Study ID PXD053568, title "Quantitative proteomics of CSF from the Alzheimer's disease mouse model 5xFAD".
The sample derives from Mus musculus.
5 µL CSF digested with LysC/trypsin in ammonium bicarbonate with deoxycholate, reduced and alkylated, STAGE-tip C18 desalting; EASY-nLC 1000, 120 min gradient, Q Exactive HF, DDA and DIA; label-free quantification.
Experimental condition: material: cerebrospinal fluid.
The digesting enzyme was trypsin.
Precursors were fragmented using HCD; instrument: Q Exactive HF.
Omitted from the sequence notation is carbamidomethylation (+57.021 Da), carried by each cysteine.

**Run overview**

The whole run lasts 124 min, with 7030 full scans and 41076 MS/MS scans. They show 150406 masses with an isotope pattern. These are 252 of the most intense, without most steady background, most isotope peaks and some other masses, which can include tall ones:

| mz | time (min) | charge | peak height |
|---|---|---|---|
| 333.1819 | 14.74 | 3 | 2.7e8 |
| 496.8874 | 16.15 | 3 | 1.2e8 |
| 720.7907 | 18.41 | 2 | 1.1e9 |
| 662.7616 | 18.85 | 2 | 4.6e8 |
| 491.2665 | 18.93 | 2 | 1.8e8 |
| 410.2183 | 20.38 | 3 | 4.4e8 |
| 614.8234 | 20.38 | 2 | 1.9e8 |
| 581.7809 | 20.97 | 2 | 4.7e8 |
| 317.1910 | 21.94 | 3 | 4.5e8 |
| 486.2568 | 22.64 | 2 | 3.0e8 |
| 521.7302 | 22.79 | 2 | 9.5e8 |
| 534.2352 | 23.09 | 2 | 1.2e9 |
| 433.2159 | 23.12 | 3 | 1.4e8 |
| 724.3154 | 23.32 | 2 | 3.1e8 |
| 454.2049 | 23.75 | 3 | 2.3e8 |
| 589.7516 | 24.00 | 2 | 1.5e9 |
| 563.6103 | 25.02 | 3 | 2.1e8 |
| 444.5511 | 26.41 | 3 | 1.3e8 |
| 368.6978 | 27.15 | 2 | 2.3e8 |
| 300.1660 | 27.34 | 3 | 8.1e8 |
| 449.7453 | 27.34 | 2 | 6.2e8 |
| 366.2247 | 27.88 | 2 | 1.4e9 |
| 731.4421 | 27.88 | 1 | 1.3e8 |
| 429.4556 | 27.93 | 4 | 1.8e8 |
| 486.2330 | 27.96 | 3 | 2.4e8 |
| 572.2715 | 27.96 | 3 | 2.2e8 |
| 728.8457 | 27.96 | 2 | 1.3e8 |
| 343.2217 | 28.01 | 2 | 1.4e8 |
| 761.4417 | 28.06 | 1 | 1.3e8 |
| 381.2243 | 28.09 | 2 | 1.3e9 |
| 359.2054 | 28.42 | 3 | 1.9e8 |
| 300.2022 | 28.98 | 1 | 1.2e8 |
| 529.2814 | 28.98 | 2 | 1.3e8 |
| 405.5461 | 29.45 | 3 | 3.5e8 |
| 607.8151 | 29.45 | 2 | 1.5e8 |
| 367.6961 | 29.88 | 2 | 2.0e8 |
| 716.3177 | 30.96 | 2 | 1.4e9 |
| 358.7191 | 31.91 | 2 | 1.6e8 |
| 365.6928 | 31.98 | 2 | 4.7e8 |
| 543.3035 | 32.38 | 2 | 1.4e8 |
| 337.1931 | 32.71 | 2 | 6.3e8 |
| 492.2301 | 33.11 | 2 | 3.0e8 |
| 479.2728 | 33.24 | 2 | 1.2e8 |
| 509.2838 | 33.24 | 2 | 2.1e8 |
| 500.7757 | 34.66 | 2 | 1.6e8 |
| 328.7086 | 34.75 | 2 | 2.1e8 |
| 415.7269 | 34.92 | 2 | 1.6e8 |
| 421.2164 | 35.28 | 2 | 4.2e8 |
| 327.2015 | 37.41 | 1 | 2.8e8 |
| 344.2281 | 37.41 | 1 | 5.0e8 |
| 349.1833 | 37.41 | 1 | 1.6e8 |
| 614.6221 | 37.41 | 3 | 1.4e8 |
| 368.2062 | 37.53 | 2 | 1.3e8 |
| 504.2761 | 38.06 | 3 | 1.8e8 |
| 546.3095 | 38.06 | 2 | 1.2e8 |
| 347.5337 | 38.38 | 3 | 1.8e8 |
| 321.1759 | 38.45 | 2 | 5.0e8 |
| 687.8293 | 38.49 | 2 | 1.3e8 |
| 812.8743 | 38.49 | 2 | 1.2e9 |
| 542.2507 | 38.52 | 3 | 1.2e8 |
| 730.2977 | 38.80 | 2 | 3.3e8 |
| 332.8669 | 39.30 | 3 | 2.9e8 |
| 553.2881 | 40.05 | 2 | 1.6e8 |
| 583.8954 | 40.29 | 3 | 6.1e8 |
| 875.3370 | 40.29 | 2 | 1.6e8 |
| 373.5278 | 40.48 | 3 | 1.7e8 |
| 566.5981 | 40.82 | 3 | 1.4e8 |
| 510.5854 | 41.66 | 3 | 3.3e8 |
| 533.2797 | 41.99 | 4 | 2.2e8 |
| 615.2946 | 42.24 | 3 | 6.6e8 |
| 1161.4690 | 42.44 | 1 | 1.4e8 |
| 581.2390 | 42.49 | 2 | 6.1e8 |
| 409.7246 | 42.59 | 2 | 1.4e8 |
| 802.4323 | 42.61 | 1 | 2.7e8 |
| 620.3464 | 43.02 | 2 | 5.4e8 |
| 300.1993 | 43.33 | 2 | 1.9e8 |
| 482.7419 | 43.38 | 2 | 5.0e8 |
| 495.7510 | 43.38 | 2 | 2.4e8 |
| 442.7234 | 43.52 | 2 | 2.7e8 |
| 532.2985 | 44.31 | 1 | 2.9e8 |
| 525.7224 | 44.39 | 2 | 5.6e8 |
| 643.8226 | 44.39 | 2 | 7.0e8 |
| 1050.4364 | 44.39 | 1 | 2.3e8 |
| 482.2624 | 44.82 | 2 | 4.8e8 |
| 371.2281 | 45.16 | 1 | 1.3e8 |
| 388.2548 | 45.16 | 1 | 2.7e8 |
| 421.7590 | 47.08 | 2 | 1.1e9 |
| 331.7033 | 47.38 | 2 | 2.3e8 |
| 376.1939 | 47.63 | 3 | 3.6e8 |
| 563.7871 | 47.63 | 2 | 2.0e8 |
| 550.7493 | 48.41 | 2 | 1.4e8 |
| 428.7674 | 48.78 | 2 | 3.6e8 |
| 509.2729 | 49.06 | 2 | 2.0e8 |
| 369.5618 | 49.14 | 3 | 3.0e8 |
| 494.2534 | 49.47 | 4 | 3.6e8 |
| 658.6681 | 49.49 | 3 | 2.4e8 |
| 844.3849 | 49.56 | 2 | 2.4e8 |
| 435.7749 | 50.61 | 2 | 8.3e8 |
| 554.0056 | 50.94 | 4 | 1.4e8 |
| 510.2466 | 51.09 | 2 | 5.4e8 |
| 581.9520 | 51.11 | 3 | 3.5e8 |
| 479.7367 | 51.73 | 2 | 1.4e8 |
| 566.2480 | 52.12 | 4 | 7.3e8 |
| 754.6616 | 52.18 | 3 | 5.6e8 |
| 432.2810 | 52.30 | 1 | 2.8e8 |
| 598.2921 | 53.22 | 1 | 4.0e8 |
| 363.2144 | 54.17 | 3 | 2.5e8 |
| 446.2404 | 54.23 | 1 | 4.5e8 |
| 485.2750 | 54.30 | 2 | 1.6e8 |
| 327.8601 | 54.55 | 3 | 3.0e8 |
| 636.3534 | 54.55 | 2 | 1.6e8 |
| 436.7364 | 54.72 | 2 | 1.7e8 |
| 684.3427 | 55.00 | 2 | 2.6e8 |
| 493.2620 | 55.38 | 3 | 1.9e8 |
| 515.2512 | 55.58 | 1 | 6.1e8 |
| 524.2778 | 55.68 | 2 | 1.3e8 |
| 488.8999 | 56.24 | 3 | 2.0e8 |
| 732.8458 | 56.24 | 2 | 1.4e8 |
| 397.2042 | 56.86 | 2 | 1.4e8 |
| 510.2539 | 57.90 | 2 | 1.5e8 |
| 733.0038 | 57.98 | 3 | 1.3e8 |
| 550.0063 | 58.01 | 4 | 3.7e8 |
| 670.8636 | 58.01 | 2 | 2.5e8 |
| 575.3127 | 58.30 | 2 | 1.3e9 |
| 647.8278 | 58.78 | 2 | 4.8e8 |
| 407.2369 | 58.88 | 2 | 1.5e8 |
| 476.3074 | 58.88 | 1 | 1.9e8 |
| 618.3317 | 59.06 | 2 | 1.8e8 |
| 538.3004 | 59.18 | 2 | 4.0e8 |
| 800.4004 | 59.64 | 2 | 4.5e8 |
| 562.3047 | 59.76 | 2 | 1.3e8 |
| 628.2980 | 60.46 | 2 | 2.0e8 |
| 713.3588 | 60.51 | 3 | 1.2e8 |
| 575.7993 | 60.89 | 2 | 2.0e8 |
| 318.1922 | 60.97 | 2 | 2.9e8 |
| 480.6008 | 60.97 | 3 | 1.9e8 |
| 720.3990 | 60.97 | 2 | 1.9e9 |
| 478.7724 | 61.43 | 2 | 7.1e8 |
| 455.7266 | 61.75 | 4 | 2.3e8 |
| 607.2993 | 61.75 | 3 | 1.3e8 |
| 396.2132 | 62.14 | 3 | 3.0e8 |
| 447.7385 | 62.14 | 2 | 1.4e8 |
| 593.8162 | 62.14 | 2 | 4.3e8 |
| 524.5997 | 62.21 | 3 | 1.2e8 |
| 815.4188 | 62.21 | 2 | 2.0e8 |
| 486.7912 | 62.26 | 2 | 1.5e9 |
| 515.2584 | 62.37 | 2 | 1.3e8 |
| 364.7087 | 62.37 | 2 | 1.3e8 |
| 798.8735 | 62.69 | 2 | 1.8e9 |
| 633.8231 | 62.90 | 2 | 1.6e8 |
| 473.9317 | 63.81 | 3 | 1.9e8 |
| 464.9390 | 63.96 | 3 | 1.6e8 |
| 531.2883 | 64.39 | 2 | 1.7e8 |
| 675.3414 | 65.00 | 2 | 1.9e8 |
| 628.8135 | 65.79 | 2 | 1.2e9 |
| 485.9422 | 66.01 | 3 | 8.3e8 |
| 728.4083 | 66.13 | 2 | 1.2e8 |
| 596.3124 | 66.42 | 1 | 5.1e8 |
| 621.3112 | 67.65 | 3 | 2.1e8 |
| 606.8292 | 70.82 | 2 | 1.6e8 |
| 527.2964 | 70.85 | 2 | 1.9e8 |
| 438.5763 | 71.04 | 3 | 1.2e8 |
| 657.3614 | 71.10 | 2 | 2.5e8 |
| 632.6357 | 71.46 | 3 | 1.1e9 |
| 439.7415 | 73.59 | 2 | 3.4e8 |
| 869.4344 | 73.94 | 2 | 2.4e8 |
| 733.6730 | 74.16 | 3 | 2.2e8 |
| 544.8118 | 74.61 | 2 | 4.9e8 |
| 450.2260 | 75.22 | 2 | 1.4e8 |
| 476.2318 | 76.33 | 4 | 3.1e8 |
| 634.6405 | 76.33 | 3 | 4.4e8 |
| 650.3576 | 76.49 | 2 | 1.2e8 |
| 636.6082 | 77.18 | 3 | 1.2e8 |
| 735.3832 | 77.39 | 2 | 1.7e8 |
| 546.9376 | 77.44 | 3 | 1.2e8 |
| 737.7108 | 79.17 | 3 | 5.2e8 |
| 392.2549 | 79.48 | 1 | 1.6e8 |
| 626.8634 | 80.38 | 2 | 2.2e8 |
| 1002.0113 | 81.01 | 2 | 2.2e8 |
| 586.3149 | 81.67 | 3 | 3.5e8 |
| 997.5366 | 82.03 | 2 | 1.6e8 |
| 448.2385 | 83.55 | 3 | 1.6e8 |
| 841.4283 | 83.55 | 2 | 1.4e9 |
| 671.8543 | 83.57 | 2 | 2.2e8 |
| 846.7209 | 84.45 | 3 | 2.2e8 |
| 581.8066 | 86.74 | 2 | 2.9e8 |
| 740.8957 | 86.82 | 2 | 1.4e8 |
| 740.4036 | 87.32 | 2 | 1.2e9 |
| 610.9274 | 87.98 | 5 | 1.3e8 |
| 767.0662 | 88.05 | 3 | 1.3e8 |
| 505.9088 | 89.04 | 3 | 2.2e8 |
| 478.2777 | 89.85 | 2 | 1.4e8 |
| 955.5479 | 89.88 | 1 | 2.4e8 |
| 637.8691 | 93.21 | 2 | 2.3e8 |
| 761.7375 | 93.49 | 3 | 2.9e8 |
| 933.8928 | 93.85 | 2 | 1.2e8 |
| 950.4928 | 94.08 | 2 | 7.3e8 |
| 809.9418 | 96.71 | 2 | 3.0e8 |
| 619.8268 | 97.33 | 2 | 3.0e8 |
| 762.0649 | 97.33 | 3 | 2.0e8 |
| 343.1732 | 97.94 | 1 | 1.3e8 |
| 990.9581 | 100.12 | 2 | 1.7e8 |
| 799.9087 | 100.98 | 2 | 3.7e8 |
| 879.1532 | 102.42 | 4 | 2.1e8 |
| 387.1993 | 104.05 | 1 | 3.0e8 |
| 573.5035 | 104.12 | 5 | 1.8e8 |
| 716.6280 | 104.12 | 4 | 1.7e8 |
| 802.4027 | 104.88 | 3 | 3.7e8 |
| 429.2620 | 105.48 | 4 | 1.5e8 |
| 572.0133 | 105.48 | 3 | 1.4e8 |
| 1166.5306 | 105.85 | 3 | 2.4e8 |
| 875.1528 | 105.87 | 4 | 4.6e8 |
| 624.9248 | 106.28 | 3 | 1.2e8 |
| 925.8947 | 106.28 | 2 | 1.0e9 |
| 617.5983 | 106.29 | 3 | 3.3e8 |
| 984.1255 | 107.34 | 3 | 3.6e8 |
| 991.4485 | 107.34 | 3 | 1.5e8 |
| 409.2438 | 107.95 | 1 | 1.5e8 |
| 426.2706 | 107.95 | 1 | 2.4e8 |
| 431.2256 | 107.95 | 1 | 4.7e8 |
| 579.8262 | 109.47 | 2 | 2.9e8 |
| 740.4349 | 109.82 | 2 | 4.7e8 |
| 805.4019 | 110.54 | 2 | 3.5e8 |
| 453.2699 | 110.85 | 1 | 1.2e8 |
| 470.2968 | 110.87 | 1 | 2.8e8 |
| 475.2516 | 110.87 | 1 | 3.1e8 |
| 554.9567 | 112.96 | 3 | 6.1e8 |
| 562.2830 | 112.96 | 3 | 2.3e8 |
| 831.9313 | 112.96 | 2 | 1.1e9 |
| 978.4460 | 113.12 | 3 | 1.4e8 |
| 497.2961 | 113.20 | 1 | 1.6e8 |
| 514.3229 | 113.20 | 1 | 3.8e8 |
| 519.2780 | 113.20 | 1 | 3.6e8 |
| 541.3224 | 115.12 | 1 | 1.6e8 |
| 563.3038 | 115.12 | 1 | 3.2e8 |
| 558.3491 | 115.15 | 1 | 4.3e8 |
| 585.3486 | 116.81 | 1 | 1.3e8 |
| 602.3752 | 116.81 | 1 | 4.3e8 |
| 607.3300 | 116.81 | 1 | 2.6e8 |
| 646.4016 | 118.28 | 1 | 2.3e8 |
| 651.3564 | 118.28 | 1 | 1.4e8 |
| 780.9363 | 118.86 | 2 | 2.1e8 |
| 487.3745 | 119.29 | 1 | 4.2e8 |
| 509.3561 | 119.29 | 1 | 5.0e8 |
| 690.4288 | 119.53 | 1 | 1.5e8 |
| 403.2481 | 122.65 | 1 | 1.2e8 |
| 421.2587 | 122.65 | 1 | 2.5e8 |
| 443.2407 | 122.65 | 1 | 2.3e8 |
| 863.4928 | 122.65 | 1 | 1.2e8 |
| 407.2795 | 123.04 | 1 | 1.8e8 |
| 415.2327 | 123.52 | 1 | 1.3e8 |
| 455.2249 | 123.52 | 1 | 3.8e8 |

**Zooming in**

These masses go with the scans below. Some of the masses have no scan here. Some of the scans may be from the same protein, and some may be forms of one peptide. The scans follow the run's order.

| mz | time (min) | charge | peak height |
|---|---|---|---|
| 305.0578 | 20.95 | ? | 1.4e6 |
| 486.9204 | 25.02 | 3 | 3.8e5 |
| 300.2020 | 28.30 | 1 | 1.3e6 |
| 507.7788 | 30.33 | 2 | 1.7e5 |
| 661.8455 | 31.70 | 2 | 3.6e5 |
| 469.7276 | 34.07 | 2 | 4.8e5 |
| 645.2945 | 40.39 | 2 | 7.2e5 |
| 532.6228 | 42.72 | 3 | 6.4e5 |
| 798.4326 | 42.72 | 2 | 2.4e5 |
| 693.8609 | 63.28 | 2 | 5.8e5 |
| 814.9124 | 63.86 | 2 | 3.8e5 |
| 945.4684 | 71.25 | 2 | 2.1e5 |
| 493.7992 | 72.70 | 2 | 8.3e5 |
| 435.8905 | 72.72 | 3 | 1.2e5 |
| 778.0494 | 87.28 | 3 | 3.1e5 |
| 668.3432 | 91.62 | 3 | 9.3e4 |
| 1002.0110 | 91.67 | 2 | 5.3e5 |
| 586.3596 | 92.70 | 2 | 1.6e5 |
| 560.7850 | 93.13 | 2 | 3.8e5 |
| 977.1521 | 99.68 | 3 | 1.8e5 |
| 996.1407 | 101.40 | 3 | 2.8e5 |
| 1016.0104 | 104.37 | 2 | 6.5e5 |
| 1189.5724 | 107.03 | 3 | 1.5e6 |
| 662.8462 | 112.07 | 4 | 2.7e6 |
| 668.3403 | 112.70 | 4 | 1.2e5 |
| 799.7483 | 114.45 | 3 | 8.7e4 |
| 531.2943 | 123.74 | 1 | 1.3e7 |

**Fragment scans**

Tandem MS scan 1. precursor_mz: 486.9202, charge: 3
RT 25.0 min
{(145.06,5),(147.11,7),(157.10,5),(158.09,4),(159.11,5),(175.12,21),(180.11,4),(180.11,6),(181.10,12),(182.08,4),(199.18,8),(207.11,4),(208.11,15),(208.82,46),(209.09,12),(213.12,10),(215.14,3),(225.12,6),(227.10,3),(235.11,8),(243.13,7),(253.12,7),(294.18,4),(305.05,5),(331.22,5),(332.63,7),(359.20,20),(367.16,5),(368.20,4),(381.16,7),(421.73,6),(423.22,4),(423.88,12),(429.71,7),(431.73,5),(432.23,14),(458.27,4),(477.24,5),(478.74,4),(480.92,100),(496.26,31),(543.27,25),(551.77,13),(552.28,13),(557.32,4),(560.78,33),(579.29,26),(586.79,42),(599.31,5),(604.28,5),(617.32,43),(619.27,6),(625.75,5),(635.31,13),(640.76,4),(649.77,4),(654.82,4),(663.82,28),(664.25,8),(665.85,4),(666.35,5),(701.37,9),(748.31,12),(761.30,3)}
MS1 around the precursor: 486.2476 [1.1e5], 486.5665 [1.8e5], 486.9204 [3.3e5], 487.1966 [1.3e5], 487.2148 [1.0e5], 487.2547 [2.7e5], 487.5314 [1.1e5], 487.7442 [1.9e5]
Match: QPLEQQRPSGYR, 0.99
From: Immunoglobulin superfamily member 1 (Igsf1, Q7TQA1)
Matched peaks: 480.92 -> prec-18^3, 617.32 -> y10^2, 560.78 -> y9^2, 496.26 -> y8^2, 579.29 -> y5, 175.12 -> y1, 208.11 -> b2-18, 432.23 -> y7^2, 552.28 -> y9-18^2+i, 551.77 -> y9-18^2, 209.09 -> b2-17, 243.13 -> internal LE, 225.12 -> internal LE-18, 666.35 -> y11^2+i, 145.06 -> internal SG, 431.73 -> b7-18^2, 368.20 -> y6^2, 158.09 -> y1-17, 665.85 -> y11^2, 423.22 -> y7-18^2, 215.14 -> internal LE-28

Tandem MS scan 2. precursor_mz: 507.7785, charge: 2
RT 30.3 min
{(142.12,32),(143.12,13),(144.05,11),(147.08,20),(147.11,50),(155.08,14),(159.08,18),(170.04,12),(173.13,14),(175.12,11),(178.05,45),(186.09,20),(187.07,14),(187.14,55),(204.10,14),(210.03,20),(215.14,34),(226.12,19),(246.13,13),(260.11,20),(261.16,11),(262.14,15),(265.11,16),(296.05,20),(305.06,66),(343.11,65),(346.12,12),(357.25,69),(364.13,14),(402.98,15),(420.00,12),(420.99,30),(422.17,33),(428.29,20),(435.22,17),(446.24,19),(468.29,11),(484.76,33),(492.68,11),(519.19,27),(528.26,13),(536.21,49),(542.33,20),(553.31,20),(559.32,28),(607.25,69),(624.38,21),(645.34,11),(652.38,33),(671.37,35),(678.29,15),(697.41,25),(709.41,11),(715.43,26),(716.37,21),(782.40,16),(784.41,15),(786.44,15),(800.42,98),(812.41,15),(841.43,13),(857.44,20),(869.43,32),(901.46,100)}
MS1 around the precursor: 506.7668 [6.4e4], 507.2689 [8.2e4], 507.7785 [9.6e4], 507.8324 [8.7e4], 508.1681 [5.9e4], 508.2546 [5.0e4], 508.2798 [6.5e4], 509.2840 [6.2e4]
Match: ITEENAPLK, 0.99
From: Alpha-1-antitrypsin 1-3 (Serpina1c, Q00896) (or a close relative)
Matched peaks: 901.46 -> y8, 800.42 -> y7, 357.25 -> y3, 187.14 -> a2, 147.11 -> y1, 671.37 -> y6, 215.14 -> b2, 542.33 -> y5, 428.29 -> y4, 782.40 -> y7-18

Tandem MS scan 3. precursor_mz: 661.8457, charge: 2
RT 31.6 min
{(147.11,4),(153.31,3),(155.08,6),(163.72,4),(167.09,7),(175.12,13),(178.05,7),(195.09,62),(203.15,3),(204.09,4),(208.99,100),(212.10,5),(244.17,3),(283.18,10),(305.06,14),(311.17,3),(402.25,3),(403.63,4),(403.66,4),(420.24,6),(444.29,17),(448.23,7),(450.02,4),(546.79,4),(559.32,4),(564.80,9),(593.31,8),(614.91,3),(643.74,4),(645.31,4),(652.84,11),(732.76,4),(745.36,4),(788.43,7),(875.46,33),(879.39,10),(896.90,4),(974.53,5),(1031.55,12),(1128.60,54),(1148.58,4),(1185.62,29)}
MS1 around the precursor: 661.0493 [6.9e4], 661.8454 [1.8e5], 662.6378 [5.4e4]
Match: HGPGVSTQDVAVR, 0.99
From: Neogenin (Neo1, P97798)
Matched peaks: 195.09 -> b2, 1128.60 -> y11, 875.46 -> y8, 1185.62 -> y12, 444.29 -> y4, 175.12 -> y1, 1031.55 -> y10, 652.84 -> prec-18^2, 879.39 -> b9, 564.80 -> y11^2, 593.31 -> y12^2, 788.43 -> y7, 448.23 -> b5, 167.09 -> a2, 155.08 -> internal GP, 420.24 -> a5, 974.53 -> y9, 212.10 -> internal GPG, 559.32 -> y5, 1148.58 -> b12, 311.17 -> internal GPGV

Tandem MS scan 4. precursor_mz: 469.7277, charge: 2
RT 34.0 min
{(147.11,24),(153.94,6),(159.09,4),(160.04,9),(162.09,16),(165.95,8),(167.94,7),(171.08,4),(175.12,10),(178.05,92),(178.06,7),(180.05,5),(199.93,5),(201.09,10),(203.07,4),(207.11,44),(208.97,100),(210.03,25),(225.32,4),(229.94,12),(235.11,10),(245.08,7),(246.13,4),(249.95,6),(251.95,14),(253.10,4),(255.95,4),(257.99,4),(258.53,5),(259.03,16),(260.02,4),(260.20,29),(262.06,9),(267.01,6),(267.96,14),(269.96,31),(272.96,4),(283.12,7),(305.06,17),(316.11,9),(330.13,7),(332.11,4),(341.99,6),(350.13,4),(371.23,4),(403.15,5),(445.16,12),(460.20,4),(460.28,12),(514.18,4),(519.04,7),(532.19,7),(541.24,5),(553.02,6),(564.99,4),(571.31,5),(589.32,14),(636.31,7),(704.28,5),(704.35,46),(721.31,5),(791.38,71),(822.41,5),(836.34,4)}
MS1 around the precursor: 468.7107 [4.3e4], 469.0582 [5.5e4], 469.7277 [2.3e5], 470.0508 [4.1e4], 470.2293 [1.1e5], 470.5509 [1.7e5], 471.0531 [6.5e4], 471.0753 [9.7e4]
Match: FSDEAELK, 0.99
From: Neogenin (Neo1, P97798)
Matched peaks: 791.38 -> y7, 704.35 -> y6, 207.11 -> a2, 260.20 -> y2, 147.11 -> y1, 589.32 -> y5, 445.16 -> internal DEAE, 460.28 -> y4, 235.11 -> b2, 316.11 -> internal DEA, 330.13 -> internal EAE, 403.15 -> internal SDEA, 571.31 -> y5-18, 350.13 -> b3, 371.23 -> y3-18, 332.11 -> internal SDE

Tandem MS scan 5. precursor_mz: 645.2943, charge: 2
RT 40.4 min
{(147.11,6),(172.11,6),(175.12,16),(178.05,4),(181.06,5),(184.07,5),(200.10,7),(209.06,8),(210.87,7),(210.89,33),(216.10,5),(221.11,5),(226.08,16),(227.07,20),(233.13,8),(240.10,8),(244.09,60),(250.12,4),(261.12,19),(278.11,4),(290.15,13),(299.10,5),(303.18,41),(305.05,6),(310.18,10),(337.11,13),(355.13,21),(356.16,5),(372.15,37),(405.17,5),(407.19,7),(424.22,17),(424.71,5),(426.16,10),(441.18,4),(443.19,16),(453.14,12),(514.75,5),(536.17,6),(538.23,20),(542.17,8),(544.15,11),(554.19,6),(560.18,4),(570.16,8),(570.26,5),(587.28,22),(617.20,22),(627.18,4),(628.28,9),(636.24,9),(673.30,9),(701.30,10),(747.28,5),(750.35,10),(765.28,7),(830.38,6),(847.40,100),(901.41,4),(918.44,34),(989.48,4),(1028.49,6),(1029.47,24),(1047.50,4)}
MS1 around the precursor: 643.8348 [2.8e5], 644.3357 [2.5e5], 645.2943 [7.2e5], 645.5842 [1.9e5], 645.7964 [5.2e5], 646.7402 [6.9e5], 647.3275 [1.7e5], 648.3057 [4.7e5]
Match: DQQAPYYNYK, 0.99
From: Di-N-acetylchitobiase (Ctbs, Q8R242)
Matched peaks: 847.40 -> y6, 244.09 -> b2, 372.15 -> b3, 918.44 -> y7, 1029.47 -> y8-17, 587.28 -> y4, 355.13 -> b3-17, 227.07 -> b2-17, 538.23 -> internal PYYN, 261.12 -> internal PY, 424.22 -> y3, 443.19 -> b4, 226.08 -> b2-18, 310.18 -> y2, 701.30 -> internal PYYNY, 750.35 -> y5, 426.16 -> b4-17, 233.13 -> internal PY-28, 200.10 -> internal QA, 407.19 -> y3-17, 172.11 -> internal QA-28, 830.38 -> y6-17, 147.11 -> y1, 216.10 -> a2, 570.26 -> y4-17, 441.18 -> internal YYN, 250.12 -> internal YN-28, 278.11 -> internal YN, 901.41 -> y7-17

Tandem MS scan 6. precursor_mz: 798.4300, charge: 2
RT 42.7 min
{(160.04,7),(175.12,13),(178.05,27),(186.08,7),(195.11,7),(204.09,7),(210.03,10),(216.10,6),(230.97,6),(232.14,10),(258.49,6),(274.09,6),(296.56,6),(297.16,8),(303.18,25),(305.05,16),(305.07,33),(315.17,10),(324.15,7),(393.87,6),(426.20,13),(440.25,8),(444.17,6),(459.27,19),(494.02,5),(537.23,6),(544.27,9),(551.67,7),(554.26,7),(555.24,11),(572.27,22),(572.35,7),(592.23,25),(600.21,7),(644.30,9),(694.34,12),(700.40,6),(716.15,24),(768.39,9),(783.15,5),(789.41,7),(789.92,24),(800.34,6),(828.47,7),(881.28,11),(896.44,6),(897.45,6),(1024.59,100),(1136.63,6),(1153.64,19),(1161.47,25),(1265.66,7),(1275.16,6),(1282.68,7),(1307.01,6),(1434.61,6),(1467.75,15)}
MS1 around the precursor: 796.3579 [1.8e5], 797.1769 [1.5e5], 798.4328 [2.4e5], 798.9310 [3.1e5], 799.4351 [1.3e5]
Match: KGEQEPVQQLGAVGR, 0.99
From: Immunoglobulin superfamily member 1 (Igsf1, Q7TQA1)
Matched peaks: 1024.59 -> y10, 789.92 -> prec-17^2, 572.27 -> b5, 459.27 -> y5, 1153.64 -> y11, 1467.75 -> y14, 175.12 -> y1, 426.20 -> b4-17, 555.24 -> b5-17, 315.17 -> b3, 232.14 -> y2, 768.39 -> b7, 544.27 -> a5, 297.16 -> b3-18, 572.35 -> y6, 554.26 -> b5-18, 789.41 -> prec-18^2, 828.47 -> y8, 1265.66 -> b12, 444.17 -> internal GEQE, 897.45 -> b8+i, 700.40 -> y7, 896.44 -> b8

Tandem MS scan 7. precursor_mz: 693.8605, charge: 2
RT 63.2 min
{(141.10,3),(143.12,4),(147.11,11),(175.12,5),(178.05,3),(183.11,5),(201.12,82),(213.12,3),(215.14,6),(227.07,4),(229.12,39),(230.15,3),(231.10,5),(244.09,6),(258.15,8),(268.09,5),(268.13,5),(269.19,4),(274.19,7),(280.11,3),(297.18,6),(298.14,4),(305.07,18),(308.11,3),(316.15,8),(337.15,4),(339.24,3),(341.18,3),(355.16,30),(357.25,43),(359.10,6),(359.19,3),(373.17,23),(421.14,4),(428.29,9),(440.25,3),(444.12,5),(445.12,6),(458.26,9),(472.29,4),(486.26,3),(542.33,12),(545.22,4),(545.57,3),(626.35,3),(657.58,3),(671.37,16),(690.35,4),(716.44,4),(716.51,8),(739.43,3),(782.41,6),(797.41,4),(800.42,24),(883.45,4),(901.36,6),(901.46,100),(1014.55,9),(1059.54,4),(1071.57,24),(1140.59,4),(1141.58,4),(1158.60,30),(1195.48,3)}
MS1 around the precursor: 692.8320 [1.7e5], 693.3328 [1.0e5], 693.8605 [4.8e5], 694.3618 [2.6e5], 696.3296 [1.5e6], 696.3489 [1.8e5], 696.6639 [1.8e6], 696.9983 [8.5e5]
Relative to scan 2, the neutral mass is about 372.16 Da heavier. Recurring here: scan 2's y1, y3, y4, y5, y6, y7 and y8.
Match: DLSGITEENAPLK, 0.99
From: Alpha-1-antitrypsin 1-3 (Serpina1c, Q00896) (or a close relative)
Matched peaks: 901.46 -> y8, 201.12 -> a2, 357.25 -> y3, 229.12 -> b2, 1158.60 -> y11, 355.16 -> b4-18, 800.42 -> y7, 1071.57 -> y10, 373.17 -> b4, 671.37 -> y6, 542.33 -> y5, 147.11 -> y1, 1014.55 -> y9, 428.29 -> y4, 458.26 -> a5, 316.15 -> b3, 258.15 -> internal LSG, 782.41 -> y7-18, 244.09 -> internal EN, 215.14 -> internal IT, 231.10 -> internal TE, 298.14 -> b3-18, 1141.58 -> y11-17, 1140.59 -> y11-18, 883.45 -> y8-18, 486.26 -> b5, 359.19 -> internal SGIT, 339.24 -> y3-18

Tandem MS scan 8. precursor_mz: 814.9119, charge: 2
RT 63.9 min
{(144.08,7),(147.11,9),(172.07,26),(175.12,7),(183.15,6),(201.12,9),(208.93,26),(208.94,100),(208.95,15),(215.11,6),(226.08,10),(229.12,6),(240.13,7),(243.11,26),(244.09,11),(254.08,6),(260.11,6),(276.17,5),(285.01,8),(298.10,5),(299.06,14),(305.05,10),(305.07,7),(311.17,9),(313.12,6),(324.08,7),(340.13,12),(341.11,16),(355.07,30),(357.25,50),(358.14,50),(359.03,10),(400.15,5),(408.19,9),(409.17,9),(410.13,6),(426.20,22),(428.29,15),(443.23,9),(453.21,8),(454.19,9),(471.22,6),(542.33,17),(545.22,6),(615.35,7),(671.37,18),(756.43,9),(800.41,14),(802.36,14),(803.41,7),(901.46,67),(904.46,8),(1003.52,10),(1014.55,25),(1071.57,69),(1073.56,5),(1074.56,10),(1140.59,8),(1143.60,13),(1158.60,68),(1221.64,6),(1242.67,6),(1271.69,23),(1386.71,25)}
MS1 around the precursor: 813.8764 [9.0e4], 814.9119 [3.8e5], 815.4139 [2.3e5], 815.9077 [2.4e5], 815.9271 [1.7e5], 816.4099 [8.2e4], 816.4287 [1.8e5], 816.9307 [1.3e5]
Relative to scan 7, this peptide measures about 242.10 Da heavier. Recurring here: scan 7's y4, y5, y6, y7, y8, y9, y10 and y11. Shifted by that mass: that scan's b2 to 471.22 (b5 here).
Match: NGADLSGITEENAPLK, 0.99
From: Alpha-1-antitrypsin 1-3 (Serpina1c, Q00896) (or a close relative)
Matched peaks: 1071.57 -> y10, 1158.60 -> y11, 901.46 -> y8, 358.14 -> b4, 357.25 -> y3, 172.07 -> b2, 243.11 -> b3, 1386.71 -> y13, 1014.55 -> y9, 1271.69 -> y12, 671.37 -> y6, 542.33 -> y5, 341.11 -> b4-17, 428.29 -> y4, 800.41 -> y7, 340.13 -> b4-18, 244.09 -> internal EN, 226.08 -> b3-17, 443.23 -> a5, 454.19 -> b5-17, 147.11 -> y1, 201.12 -> internal LS, 453.21 -> b5-18, 1140.59 -> y11-18, 144.08 -> a2, 471.22 -> b5, 215.11 -> a3, 229.12 -> internal DL

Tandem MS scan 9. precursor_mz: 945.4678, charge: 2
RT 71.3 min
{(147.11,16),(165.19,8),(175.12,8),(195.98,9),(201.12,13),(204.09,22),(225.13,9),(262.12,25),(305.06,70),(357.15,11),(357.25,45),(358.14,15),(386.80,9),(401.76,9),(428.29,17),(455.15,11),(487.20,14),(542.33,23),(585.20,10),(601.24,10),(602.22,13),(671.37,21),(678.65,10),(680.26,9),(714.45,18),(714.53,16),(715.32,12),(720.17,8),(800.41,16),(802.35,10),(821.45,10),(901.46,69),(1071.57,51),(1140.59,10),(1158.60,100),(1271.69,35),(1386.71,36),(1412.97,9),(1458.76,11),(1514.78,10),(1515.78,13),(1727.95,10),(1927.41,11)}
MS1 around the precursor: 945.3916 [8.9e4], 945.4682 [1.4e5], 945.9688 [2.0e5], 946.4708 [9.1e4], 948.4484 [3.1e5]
Relative to scan 8, this peptide measures about 261.11 Da heavier. Shared peaks include scan 8's y5, y6, y7, y8, y10, y11, y12 and y13.
Match: FNNGADLSGITEENAPLK, 0.99
From: Alpha-1-antitrypsin 1-3 (Serpina1c, Q00896) (or a close relative)
Matched peaks: 1158.60 -> y11, 901.46 -> y8, 1071.57 -> y10, 357.25 -> y3, 1386.71 -> y13, 1271.69 -> y12, 262.12 -> b2, 542.33 -> y5, 671.37 -> y6, 428.29 -> y4, 147.11 -> y1, 800.41 -> y7, 358.14 -> internal NGAD, 487.20 -> b5-17, 1515.78 -> y15+i, 201.12 -> internal LS, 602.22 -> b6-17, 357.15 -> internal NNGA, 1514.78 -> y15, 1140.59 -> y11-18, 601.24 -> b6-18

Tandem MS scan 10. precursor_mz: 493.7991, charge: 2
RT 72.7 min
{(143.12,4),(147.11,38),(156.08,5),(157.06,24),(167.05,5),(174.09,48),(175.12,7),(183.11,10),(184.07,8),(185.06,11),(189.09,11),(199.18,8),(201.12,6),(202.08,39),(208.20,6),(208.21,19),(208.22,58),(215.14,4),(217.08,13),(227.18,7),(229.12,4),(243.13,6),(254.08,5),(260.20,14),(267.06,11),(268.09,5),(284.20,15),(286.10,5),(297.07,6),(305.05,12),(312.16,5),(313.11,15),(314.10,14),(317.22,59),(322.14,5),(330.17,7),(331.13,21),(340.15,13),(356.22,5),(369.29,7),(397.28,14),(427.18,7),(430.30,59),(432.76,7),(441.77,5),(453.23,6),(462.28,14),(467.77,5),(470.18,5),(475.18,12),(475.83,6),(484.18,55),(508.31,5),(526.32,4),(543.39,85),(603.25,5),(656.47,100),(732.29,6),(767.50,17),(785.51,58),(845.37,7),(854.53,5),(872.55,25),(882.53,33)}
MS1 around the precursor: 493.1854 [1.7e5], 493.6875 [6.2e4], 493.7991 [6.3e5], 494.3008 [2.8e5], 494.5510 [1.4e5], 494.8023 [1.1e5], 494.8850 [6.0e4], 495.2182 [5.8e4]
Match: NSEILLGLK, 0.99
From: Glutathione peroxidase 6 (Gpx6, Q91WR8)
Matched peaks: 656.47 -> y6, 543.39 -> y5, 430.30 -> y4, 317.22 -> y3, 785.51 -> y7, 174.09 -> a2, 202.08 -> b2, 147.11 -> y1, 872.55 -> y8, 331.13 -> b3, 767.50 -> y7-18, 313.11 -> b3-18, 284.20 -> internal LLG, 260.20 -> y2, 397.28 -> internal ILLG, 314.10 -> b3-17, 217.08 -> internal SE, 185.06 -> b2-17, 189.09 -> internal SE-28, 184.07 -> b2-18, 199.18 -> internal IL-28, 427.18 -> b4-17, 330.17 -> internal SEI, 227.18 -> internal IL, 243.13 -> internal EI, 356.22 -> internal EIL, 312.16 -> internal SEI-18, 854.53 -> y8-18, 215.14 -> internal EI-28

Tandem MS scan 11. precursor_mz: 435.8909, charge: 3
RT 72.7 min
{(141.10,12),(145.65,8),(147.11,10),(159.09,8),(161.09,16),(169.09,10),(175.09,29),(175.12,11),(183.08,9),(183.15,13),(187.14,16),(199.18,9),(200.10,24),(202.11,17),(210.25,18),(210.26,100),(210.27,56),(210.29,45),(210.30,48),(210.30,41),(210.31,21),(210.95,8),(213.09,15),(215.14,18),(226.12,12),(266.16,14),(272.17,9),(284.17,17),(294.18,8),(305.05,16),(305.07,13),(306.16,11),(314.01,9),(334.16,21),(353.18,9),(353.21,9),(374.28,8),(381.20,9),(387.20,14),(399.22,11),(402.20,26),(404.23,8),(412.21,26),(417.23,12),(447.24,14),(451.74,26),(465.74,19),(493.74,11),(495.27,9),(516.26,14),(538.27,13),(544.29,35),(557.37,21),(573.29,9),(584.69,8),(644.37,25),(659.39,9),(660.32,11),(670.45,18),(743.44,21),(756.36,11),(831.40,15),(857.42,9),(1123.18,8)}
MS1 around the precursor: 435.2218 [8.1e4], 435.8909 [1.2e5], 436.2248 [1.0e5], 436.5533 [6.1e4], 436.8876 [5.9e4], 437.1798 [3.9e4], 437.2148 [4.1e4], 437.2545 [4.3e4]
Match: FWITPDPYHK selected as M+2, 0.90
From: MAM domain-containing glycosylphosphatidylinositol anchor protein 2 (Mdga2, P60755)
Matched peaks: 544.29 -> y4, 334.16 -> b2, 284.17 -> y2, 266.16 -> y2-18, 447.24 -> b3, 306.16 -> a2, 756.36 -> y6, 147.11 -> y1, 857.42 -> b7, 159.09 -> immonium W

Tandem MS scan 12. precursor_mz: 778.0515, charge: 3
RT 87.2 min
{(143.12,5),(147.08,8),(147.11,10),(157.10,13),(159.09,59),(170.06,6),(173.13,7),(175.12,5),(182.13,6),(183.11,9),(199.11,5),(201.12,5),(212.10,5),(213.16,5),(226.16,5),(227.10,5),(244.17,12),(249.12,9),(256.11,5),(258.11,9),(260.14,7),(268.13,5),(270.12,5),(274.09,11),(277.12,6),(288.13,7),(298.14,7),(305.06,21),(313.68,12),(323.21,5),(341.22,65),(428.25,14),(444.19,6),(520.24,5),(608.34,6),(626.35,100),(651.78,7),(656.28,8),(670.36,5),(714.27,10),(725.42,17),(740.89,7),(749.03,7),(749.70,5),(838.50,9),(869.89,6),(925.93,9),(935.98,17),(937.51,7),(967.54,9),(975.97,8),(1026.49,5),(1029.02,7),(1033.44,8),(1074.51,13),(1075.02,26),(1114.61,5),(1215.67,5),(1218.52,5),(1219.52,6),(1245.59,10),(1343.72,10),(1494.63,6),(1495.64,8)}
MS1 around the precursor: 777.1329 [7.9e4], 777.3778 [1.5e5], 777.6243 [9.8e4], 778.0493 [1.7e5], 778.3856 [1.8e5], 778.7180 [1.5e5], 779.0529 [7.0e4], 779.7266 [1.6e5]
Match: SSTWSMTAHGATFELVPTSPPK, 0.99
From: Neogenin (Neo1, P97798)
Matched peaks: 626.35 -> y6, 341.22 -> y3, 159.09 -> immonium W, 935.98 -> y18^2, 725.42 -> y7, 428.25 -> y4, 244.17 -> y2, 313.68 -> y6^2, 147.11 -> y1, 1343.72 -> y13, 258.11 -> b3-18, 838.50 -> y8, 967.54 -> y9, 249.12 -> internal TF, 147.08 -> a2, 1495.64 -> b14+i, 260.14 -> internal TW-28, 740.89 -> y14^2, 288.13 -> internal TW, 1029.02 -> y19^2, 444.19 -> b4-18, 1494.63 -> b14, 608.34 -> y11^2, 277.12 -> internal FE, 1219.52 -> b12+i, 199.11 -> internal PT, 323.21 -> y3-18, 1215.67 -> y11, 226.16 -> y2-18, 213.16 -> internal LV, 1218.52 -> b12, 270.12 -> internal TW-18, 1114.61 -> y10

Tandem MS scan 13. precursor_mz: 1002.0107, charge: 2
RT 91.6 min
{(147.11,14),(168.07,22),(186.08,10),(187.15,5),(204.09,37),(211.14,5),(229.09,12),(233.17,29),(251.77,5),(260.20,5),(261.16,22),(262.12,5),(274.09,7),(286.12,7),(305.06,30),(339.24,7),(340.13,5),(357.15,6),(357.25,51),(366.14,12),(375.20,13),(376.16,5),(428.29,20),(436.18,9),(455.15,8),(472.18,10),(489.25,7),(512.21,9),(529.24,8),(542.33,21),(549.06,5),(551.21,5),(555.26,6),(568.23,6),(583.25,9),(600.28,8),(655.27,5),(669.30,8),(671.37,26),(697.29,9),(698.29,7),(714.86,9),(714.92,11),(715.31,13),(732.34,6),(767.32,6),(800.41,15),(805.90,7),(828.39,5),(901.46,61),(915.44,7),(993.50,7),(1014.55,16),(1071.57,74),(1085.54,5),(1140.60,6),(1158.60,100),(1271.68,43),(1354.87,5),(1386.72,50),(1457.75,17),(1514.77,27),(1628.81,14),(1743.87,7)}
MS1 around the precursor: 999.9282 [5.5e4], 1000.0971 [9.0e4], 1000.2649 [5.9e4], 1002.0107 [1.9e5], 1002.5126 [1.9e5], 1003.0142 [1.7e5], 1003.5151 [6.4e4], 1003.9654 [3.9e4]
Compared with scan 9, the neutral mass is about 113.09 Da heavier. Shared peaks include that scan's y6, y7, y8, y10, y11, y12, y13 and y15. Shifted by that mass: scan 9's b2 to 375.20 (b3 here).
Match: IFNNGADLSGITEENAPLK, 0.99
From: Alpha-1-antitrypsin 1-3 (Serpina1c, Q00896) (or a close relative)
Matched peaks: 1158.60 -> y11, 1071.57 -> y10, 901.46 -> y8, 357.25 -> y3, 1386.72 -> y13, 1271.68 -> y12, 233.17 -> a2, 1514.77 -> y15, 671.37 -> y6, 261.16 -> b2, 542.33 -> y5, 428.29 -> y4, 1457.75 -> y14, 1014.55 -> y9, 800.41 -> y7, 147.11 -> y1, 1628.81 -> y16, 375.20 -> b3, 715.31 -> b7-17, 229.09 -> internal NN, 600.28 -> b6-17, 529.24 -> b5-17, 339.24 -> y3-18, 489.25 -> b4, 286.12 -> internal NNG, 993.50 -> prec-17^2, 805.90 -> y16-18^2, 732.34 -> b7, 1140.60 -> y11-18, 357.15 -> internal NNGA, 262.12 -> internal FN, 828.39 -> b8-17, 376.16 -> internal FNN, 1085.54 -> b11-17, 260.20 -> y2, 211.14 -> internal PL

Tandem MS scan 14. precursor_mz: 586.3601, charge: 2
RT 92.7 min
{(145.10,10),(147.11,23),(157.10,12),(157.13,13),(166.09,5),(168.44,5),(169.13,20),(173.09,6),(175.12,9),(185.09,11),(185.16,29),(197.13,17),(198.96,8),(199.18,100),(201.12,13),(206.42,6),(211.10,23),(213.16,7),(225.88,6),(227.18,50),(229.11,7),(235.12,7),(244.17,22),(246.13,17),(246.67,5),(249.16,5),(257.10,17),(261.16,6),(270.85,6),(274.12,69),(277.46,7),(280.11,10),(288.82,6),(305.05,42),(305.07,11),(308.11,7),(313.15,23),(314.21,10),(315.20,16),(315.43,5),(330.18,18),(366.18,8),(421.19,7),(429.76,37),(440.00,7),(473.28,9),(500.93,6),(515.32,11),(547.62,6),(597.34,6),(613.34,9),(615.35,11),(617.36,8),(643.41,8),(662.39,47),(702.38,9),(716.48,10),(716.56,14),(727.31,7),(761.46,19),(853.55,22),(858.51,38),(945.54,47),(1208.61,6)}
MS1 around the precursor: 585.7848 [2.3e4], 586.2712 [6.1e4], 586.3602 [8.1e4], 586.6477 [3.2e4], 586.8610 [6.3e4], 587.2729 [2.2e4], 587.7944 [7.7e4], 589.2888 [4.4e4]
Match: LLSPVFSIAPK, 0.99
From: MAM domain-containing glycosylphosphatidylinositol anchor protein 2 (Mdga2, P60755)
Matched peaks: 199.18 -> a2, 227.18 -> b2, 662.39 -> y6, 945.54 -> y9, 858.51 -> y8, 429.76 -> y8^2, 147.11 -> y1, 244.17 -> y2, 169.13 -> internal PV-28, 761.46 -> y7, 197.13 -> internal PV, 315.20 -> y3, 201.12 -> internal LS, 157.10 -> internal SP-28, 515.32 -> y5, 615.35 -> internal PVFSIA, 185.09 -> internal SP, 314.21 -> b3, 473.28 -> y9^2, 249.16 -> y5-18^2

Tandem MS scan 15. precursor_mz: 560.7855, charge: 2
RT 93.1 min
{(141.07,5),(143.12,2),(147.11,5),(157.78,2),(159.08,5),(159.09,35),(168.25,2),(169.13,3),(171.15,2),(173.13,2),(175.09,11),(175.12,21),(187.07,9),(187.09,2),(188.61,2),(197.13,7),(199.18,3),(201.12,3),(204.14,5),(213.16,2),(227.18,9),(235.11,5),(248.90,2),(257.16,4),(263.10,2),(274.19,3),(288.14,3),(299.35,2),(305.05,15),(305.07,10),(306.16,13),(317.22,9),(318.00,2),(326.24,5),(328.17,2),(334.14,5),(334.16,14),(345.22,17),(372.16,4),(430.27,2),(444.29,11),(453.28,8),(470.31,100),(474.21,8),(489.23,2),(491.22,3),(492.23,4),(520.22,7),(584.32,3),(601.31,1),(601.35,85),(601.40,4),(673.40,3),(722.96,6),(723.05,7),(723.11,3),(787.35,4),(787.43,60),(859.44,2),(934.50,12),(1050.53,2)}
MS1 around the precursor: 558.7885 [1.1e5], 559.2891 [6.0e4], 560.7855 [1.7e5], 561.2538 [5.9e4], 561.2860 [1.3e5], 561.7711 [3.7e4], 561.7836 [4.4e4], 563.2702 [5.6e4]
Match: ADFWMPVVR, 0.99
From: Immunoglobulin superfamily member 1 (Igsf1, Q7TQA1)
Matched peaks: 470.31 -> y4, 601.35 -> y5, 787.43 -> y6, 159.09 -> immonium W, 175.12 -> y1, 934.50 -> y7, 187.07 -> b2, 453.28 -> y4-17, 197.13 -> internal PV, 520.22 -> b4, 159.08 -> a2, 235.11 -> internal DF-28, 334.14 -> b3, 492.23 -> a4, 257.16 -> y2-17, 584.32 -> y5-17, 169.13 -> internal PV-28, 274.19 -> y2, 328.17 -> internal MPV, 263.10 -> internal DF

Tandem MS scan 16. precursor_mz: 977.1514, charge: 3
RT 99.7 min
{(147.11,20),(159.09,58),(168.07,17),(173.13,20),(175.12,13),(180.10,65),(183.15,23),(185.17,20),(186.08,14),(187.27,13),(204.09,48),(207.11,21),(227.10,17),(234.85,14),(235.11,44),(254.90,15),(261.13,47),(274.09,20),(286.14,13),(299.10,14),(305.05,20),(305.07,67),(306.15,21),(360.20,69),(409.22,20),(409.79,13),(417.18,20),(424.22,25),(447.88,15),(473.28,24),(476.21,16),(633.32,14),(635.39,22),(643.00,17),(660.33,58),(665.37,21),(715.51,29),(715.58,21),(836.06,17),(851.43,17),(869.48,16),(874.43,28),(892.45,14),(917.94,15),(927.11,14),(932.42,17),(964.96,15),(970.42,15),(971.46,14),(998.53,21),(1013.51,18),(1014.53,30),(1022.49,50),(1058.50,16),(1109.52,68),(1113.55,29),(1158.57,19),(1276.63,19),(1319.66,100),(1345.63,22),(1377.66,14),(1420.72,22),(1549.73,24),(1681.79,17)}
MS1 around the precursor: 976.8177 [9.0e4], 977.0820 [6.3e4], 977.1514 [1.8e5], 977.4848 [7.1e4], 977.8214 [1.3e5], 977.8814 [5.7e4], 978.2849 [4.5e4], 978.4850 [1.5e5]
Match: AYATSPTSITVTWETPLSGNGEIQNYK selected as M+1, 0.90
From: Neogenin (Neo1, P97798)
Matched peaks: 1319.66 -> y12, 1109.52 -> y10, 159.09 -> immonium W, 660.33 -> y12^2, 1022.49 -> y9, 235.11 -> b2, 874.43 -> b9-18, 424.22 -> y3, 1549.73 -> y14, 1420.72 -> y13, 207.11 -> a2, 306.15 -> b3, 665.37 -> y5, 147.11 -> y1, 417.18 -> internal TWE, 851.43 -> y7, 476.21 -> b5-18, 892.45 -> b9, 286.14 -> internal TSP

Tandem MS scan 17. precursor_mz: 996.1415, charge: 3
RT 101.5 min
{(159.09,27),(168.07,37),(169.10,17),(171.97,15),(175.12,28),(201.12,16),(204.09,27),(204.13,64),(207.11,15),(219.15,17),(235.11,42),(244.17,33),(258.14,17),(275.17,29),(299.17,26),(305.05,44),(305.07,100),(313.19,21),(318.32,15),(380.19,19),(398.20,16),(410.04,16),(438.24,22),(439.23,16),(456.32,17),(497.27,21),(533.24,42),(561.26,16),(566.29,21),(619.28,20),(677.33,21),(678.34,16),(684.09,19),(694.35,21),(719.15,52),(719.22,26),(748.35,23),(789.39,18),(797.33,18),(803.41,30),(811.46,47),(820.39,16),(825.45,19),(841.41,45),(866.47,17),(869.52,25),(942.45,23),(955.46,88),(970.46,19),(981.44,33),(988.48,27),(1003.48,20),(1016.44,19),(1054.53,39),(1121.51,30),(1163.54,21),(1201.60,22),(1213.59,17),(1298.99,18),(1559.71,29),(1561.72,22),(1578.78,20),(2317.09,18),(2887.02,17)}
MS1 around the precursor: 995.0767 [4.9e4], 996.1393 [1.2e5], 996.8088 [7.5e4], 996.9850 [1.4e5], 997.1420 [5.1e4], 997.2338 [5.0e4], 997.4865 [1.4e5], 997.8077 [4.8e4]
Match: GVTGTVYEYGANTIDGGEFVNFQQYAGK selected as M+1, 0.90
From: Glutathione peroxidase 6 (Gpx6, Q91WR8)
Matched peaks: 955.46 -> y8, 204.13 -> y2, 841.41 -> y7, 1054.53 -> y9, 1559.71 -> y14, 275.17 -> y3, 1201.60 -> y10, 438.24 -> y4, 497.27 -> b6-18, 566.29 -> y5, 694.35 -> y6, 677.33 -> y6-17, 970.46 -> b9, 258.14 -> b3, 398.20 -> b5-18, 678.34 -> b7

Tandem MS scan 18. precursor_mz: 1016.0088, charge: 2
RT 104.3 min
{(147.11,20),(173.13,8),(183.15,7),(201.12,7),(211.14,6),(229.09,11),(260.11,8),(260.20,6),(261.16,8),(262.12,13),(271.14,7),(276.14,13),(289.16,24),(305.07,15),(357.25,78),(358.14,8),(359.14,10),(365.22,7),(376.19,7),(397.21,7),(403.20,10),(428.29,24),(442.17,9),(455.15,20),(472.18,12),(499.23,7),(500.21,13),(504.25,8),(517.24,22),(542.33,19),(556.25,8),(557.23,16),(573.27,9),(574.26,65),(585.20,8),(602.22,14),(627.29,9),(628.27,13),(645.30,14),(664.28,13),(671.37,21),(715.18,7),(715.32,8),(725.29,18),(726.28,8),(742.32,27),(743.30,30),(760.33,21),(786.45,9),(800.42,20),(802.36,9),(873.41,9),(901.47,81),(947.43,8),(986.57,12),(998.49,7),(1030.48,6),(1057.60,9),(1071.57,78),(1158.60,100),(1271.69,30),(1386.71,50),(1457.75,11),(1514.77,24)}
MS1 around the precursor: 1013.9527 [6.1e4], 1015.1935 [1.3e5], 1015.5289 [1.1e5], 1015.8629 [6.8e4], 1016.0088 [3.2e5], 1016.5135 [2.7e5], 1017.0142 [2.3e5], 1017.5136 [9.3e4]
Match: no confident match

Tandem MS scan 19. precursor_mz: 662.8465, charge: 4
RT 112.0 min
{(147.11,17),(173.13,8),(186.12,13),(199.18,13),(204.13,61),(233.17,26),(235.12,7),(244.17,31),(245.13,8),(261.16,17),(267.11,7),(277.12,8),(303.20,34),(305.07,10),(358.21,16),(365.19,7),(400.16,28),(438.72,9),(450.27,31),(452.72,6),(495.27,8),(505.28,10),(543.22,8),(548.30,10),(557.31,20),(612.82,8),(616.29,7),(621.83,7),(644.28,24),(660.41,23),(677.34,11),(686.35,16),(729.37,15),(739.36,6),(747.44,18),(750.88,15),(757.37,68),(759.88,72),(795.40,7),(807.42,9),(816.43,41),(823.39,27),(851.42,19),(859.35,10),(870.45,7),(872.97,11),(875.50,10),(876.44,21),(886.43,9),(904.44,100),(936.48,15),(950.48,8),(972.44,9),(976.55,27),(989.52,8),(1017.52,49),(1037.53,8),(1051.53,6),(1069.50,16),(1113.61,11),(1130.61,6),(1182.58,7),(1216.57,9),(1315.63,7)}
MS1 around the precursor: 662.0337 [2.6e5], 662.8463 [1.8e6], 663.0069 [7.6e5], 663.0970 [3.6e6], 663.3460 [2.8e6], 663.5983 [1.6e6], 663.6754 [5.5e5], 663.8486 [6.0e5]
Match: FDHPFLFIIFEEHTQSPIFVGK, 0.50; or FDHPFLFIIFEEHTQSPLFVGK, 0.50
The I/L forms fit the peaks equally well.
From: Alpha-1-antitrypsin 1-3 (Serpina1c, Q00896) (or a close relative)
Matched peaks (top candidate): 904.44 -> b7, 759.88 -> y13^2, 757.37 -> b6, 204.13 -> y2, 1017.52 -> b8, 816.43 -> y14^2, 303.20 -> y3, 450.27 -> y4, 400.16 -> b3, 976.55 -> y9, 233.17 -> internal FL-28, 644.28 -> b5, 660.41 -> y6, 876.44 -> a7, 557.31 -> y10^2, 747.44 -> y7, 147.11 -> y1, 261.16 -> internal FL, 686.35 -> y12^2, 358.21 -> internal PFL, 750.88 -> y13-18^2, 729.37 -> a6, 186.12 -> y2-18, 872.97 -> y15^2, 677.34 -> y12-18^2, 1113.61 -> y10, 548.30 -> y10-18^2, 505.28 -> internal PFLF, 875.50 -> y8, 807.42 -> y14-18^2, 886.43 -> b7-18, 277.12 -> internal FE, 245.13 -> internal PF, 612.82 -> y11-18^2, 495.27 -> internal HPFL, 989.52 -> a8, 543.22 -> internal FEEH, 616.29 -> a5, 235.12 -> internal HP, 267.11 -> internal EH, 621.83 -> y11^2, 739.36 -> b6-18, 1130.61 -> b9, 452.72 -> b7^2

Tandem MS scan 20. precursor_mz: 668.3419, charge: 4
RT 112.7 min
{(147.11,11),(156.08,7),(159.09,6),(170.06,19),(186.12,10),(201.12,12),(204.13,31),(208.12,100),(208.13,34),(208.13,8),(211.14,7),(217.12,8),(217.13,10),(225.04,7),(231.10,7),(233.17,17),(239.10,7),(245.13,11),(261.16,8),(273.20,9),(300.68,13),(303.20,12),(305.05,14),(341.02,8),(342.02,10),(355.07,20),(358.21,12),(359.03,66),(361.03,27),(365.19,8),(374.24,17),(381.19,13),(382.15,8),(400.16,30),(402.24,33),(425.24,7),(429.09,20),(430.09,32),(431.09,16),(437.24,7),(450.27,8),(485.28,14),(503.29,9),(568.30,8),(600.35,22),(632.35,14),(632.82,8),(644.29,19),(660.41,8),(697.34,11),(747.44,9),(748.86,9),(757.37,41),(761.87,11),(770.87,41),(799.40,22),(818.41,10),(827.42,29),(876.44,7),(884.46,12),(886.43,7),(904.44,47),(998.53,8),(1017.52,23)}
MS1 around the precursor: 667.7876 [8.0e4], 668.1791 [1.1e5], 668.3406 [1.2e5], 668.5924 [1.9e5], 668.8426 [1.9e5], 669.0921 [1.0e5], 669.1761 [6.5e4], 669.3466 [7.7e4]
Match: none found

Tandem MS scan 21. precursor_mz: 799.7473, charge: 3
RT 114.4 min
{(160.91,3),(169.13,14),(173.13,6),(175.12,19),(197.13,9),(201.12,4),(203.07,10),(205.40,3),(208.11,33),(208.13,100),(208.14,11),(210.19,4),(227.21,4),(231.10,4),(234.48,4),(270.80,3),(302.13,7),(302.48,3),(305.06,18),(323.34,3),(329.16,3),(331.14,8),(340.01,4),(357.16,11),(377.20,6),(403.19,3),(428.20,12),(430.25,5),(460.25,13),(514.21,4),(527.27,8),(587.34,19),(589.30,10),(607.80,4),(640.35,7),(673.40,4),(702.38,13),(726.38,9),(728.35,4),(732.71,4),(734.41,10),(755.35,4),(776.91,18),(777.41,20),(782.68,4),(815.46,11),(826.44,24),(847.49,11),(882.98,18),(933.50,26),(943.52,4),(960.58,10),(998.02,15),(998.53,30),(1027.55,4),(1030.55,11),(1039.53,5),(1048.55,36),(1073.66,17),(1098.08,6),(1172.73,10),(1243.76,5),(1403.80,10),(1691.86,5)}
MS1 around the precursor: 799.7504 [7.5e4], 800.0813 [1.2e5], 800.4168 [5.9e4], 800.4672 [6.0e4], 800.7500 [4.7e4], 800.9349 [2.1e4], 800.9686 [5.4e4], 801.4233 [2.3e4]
Match: unidentified

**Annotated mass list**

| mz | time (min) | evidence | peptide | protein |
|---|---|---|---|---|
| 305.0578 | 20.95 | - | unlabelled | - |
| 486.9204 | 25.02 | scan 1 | QPLEQQRPSGYR | Igsf1 |
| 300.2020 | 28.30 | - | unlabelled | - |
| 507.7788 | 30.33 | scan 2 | ITEENAPLK | Serpina1c (or a close relative) |
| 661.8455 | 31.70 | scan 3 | HGPGVSTQDVAVR | Neo1 |
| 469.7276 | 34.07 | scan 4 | FSDEAELK | Neo1 |
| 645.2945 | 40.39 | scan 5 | DQQAPYYNYK | Ctbs |
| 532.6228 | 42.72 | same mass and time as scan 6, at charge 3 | KGEQEPVQQLGAVGR | Igsf1 |
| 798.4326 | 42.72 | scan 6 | KGEQEPVQQLGAVGR | Igsf1 |
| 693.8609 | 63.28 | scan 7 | DLSGITEENAPLK | Serpina1c (or a close relative) |
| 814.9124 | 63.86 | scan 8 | NGADLSGITEENAPLK | Serpina1c (or a close relative) |
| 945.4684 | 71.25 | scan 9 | FNNGADLSGITEENAPLK | Serpina1c (or a close relative) |
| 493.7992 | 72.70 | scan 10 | NSEILLGLK | Gpx6 |
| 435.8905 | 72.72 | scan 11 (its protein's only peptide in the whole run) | FWITPDPYHK selected as M+2 | Mdga2 (rests on one peptide) |
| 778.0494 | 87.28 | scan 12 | SSTWSMTAHGATFELVPTSPPK | Neo1 |
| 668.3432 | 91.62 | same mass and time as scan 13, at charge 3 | IFNNGADLSGITEENAPLK | Serpina1c (or a close relative) |
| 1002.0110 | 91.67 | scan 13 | IFNNGADLSGITEENAPLK | Serpina1c (or a close relative) |
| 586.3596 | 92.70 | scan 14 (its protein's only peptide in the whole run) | LLSPVFSIAPK | Mdga2 (rests on one peptide) |
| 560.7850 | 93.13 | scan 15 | ADFWMPVVR | Igsf1 |
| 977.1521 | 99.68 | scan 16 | AYATSPTSITVTWETPLSGNGEIQNYK selected as M+1 | Neo1 |
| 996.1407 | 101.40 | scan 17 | GVTGTVYEYGANTIDGGEFVNFQQYAGK selected as M+1 | Gpx6 |
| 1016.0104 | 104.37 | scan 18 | unlabelled | - |
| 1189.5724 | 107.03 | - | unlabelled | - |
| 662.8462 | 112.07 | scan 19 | FDHPFLFIIFEEHTQSPIFVGK (I or L uncertain) | Serpina1c (or a close relative) |
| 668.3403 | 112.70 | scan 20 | unlabelled | - |
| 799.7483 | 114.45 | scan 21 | unlabelled | - |
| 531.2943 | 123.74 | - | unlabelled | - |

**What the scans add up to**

- Scans 1, 6 and 15: 3 peptides of Immunoglobulin superfamily member 1 (Igsf1, Q7TQA1). These scans cover residues 698-712 and 1086-1106 of its 1317 residues.
- Scans 2, 7, 8, 9, 13 and 19: 6 peptides of Alpha-1-antitrypsin 1-3 (Serpina1c, Q00896). These scans cover residues 329-347 and 385-406 of its 412 residues. Each could also come from a close relative.
- Scans 3, 4, 12 and 16: 4 peptides of Neogenin (Neo1, P97798). These scans cover residues 242-249, 578-604, 646-658 and 969-990 of its 1492 residues.
- Scans 10 and 17: 2 peptides of Glutathione peroxidase 6 (Gpx6, Q91WR8). These scans cover residues 35-62 and 112-120 of its 221 residues.
- Scans 11 and 14: 2 peptides of MAM domain-containing glycosylphosphatidylinositol anchor protein 2 (Mdga2, P60755). These scans cover residues 336-345 and 808-818 of its 949 residues.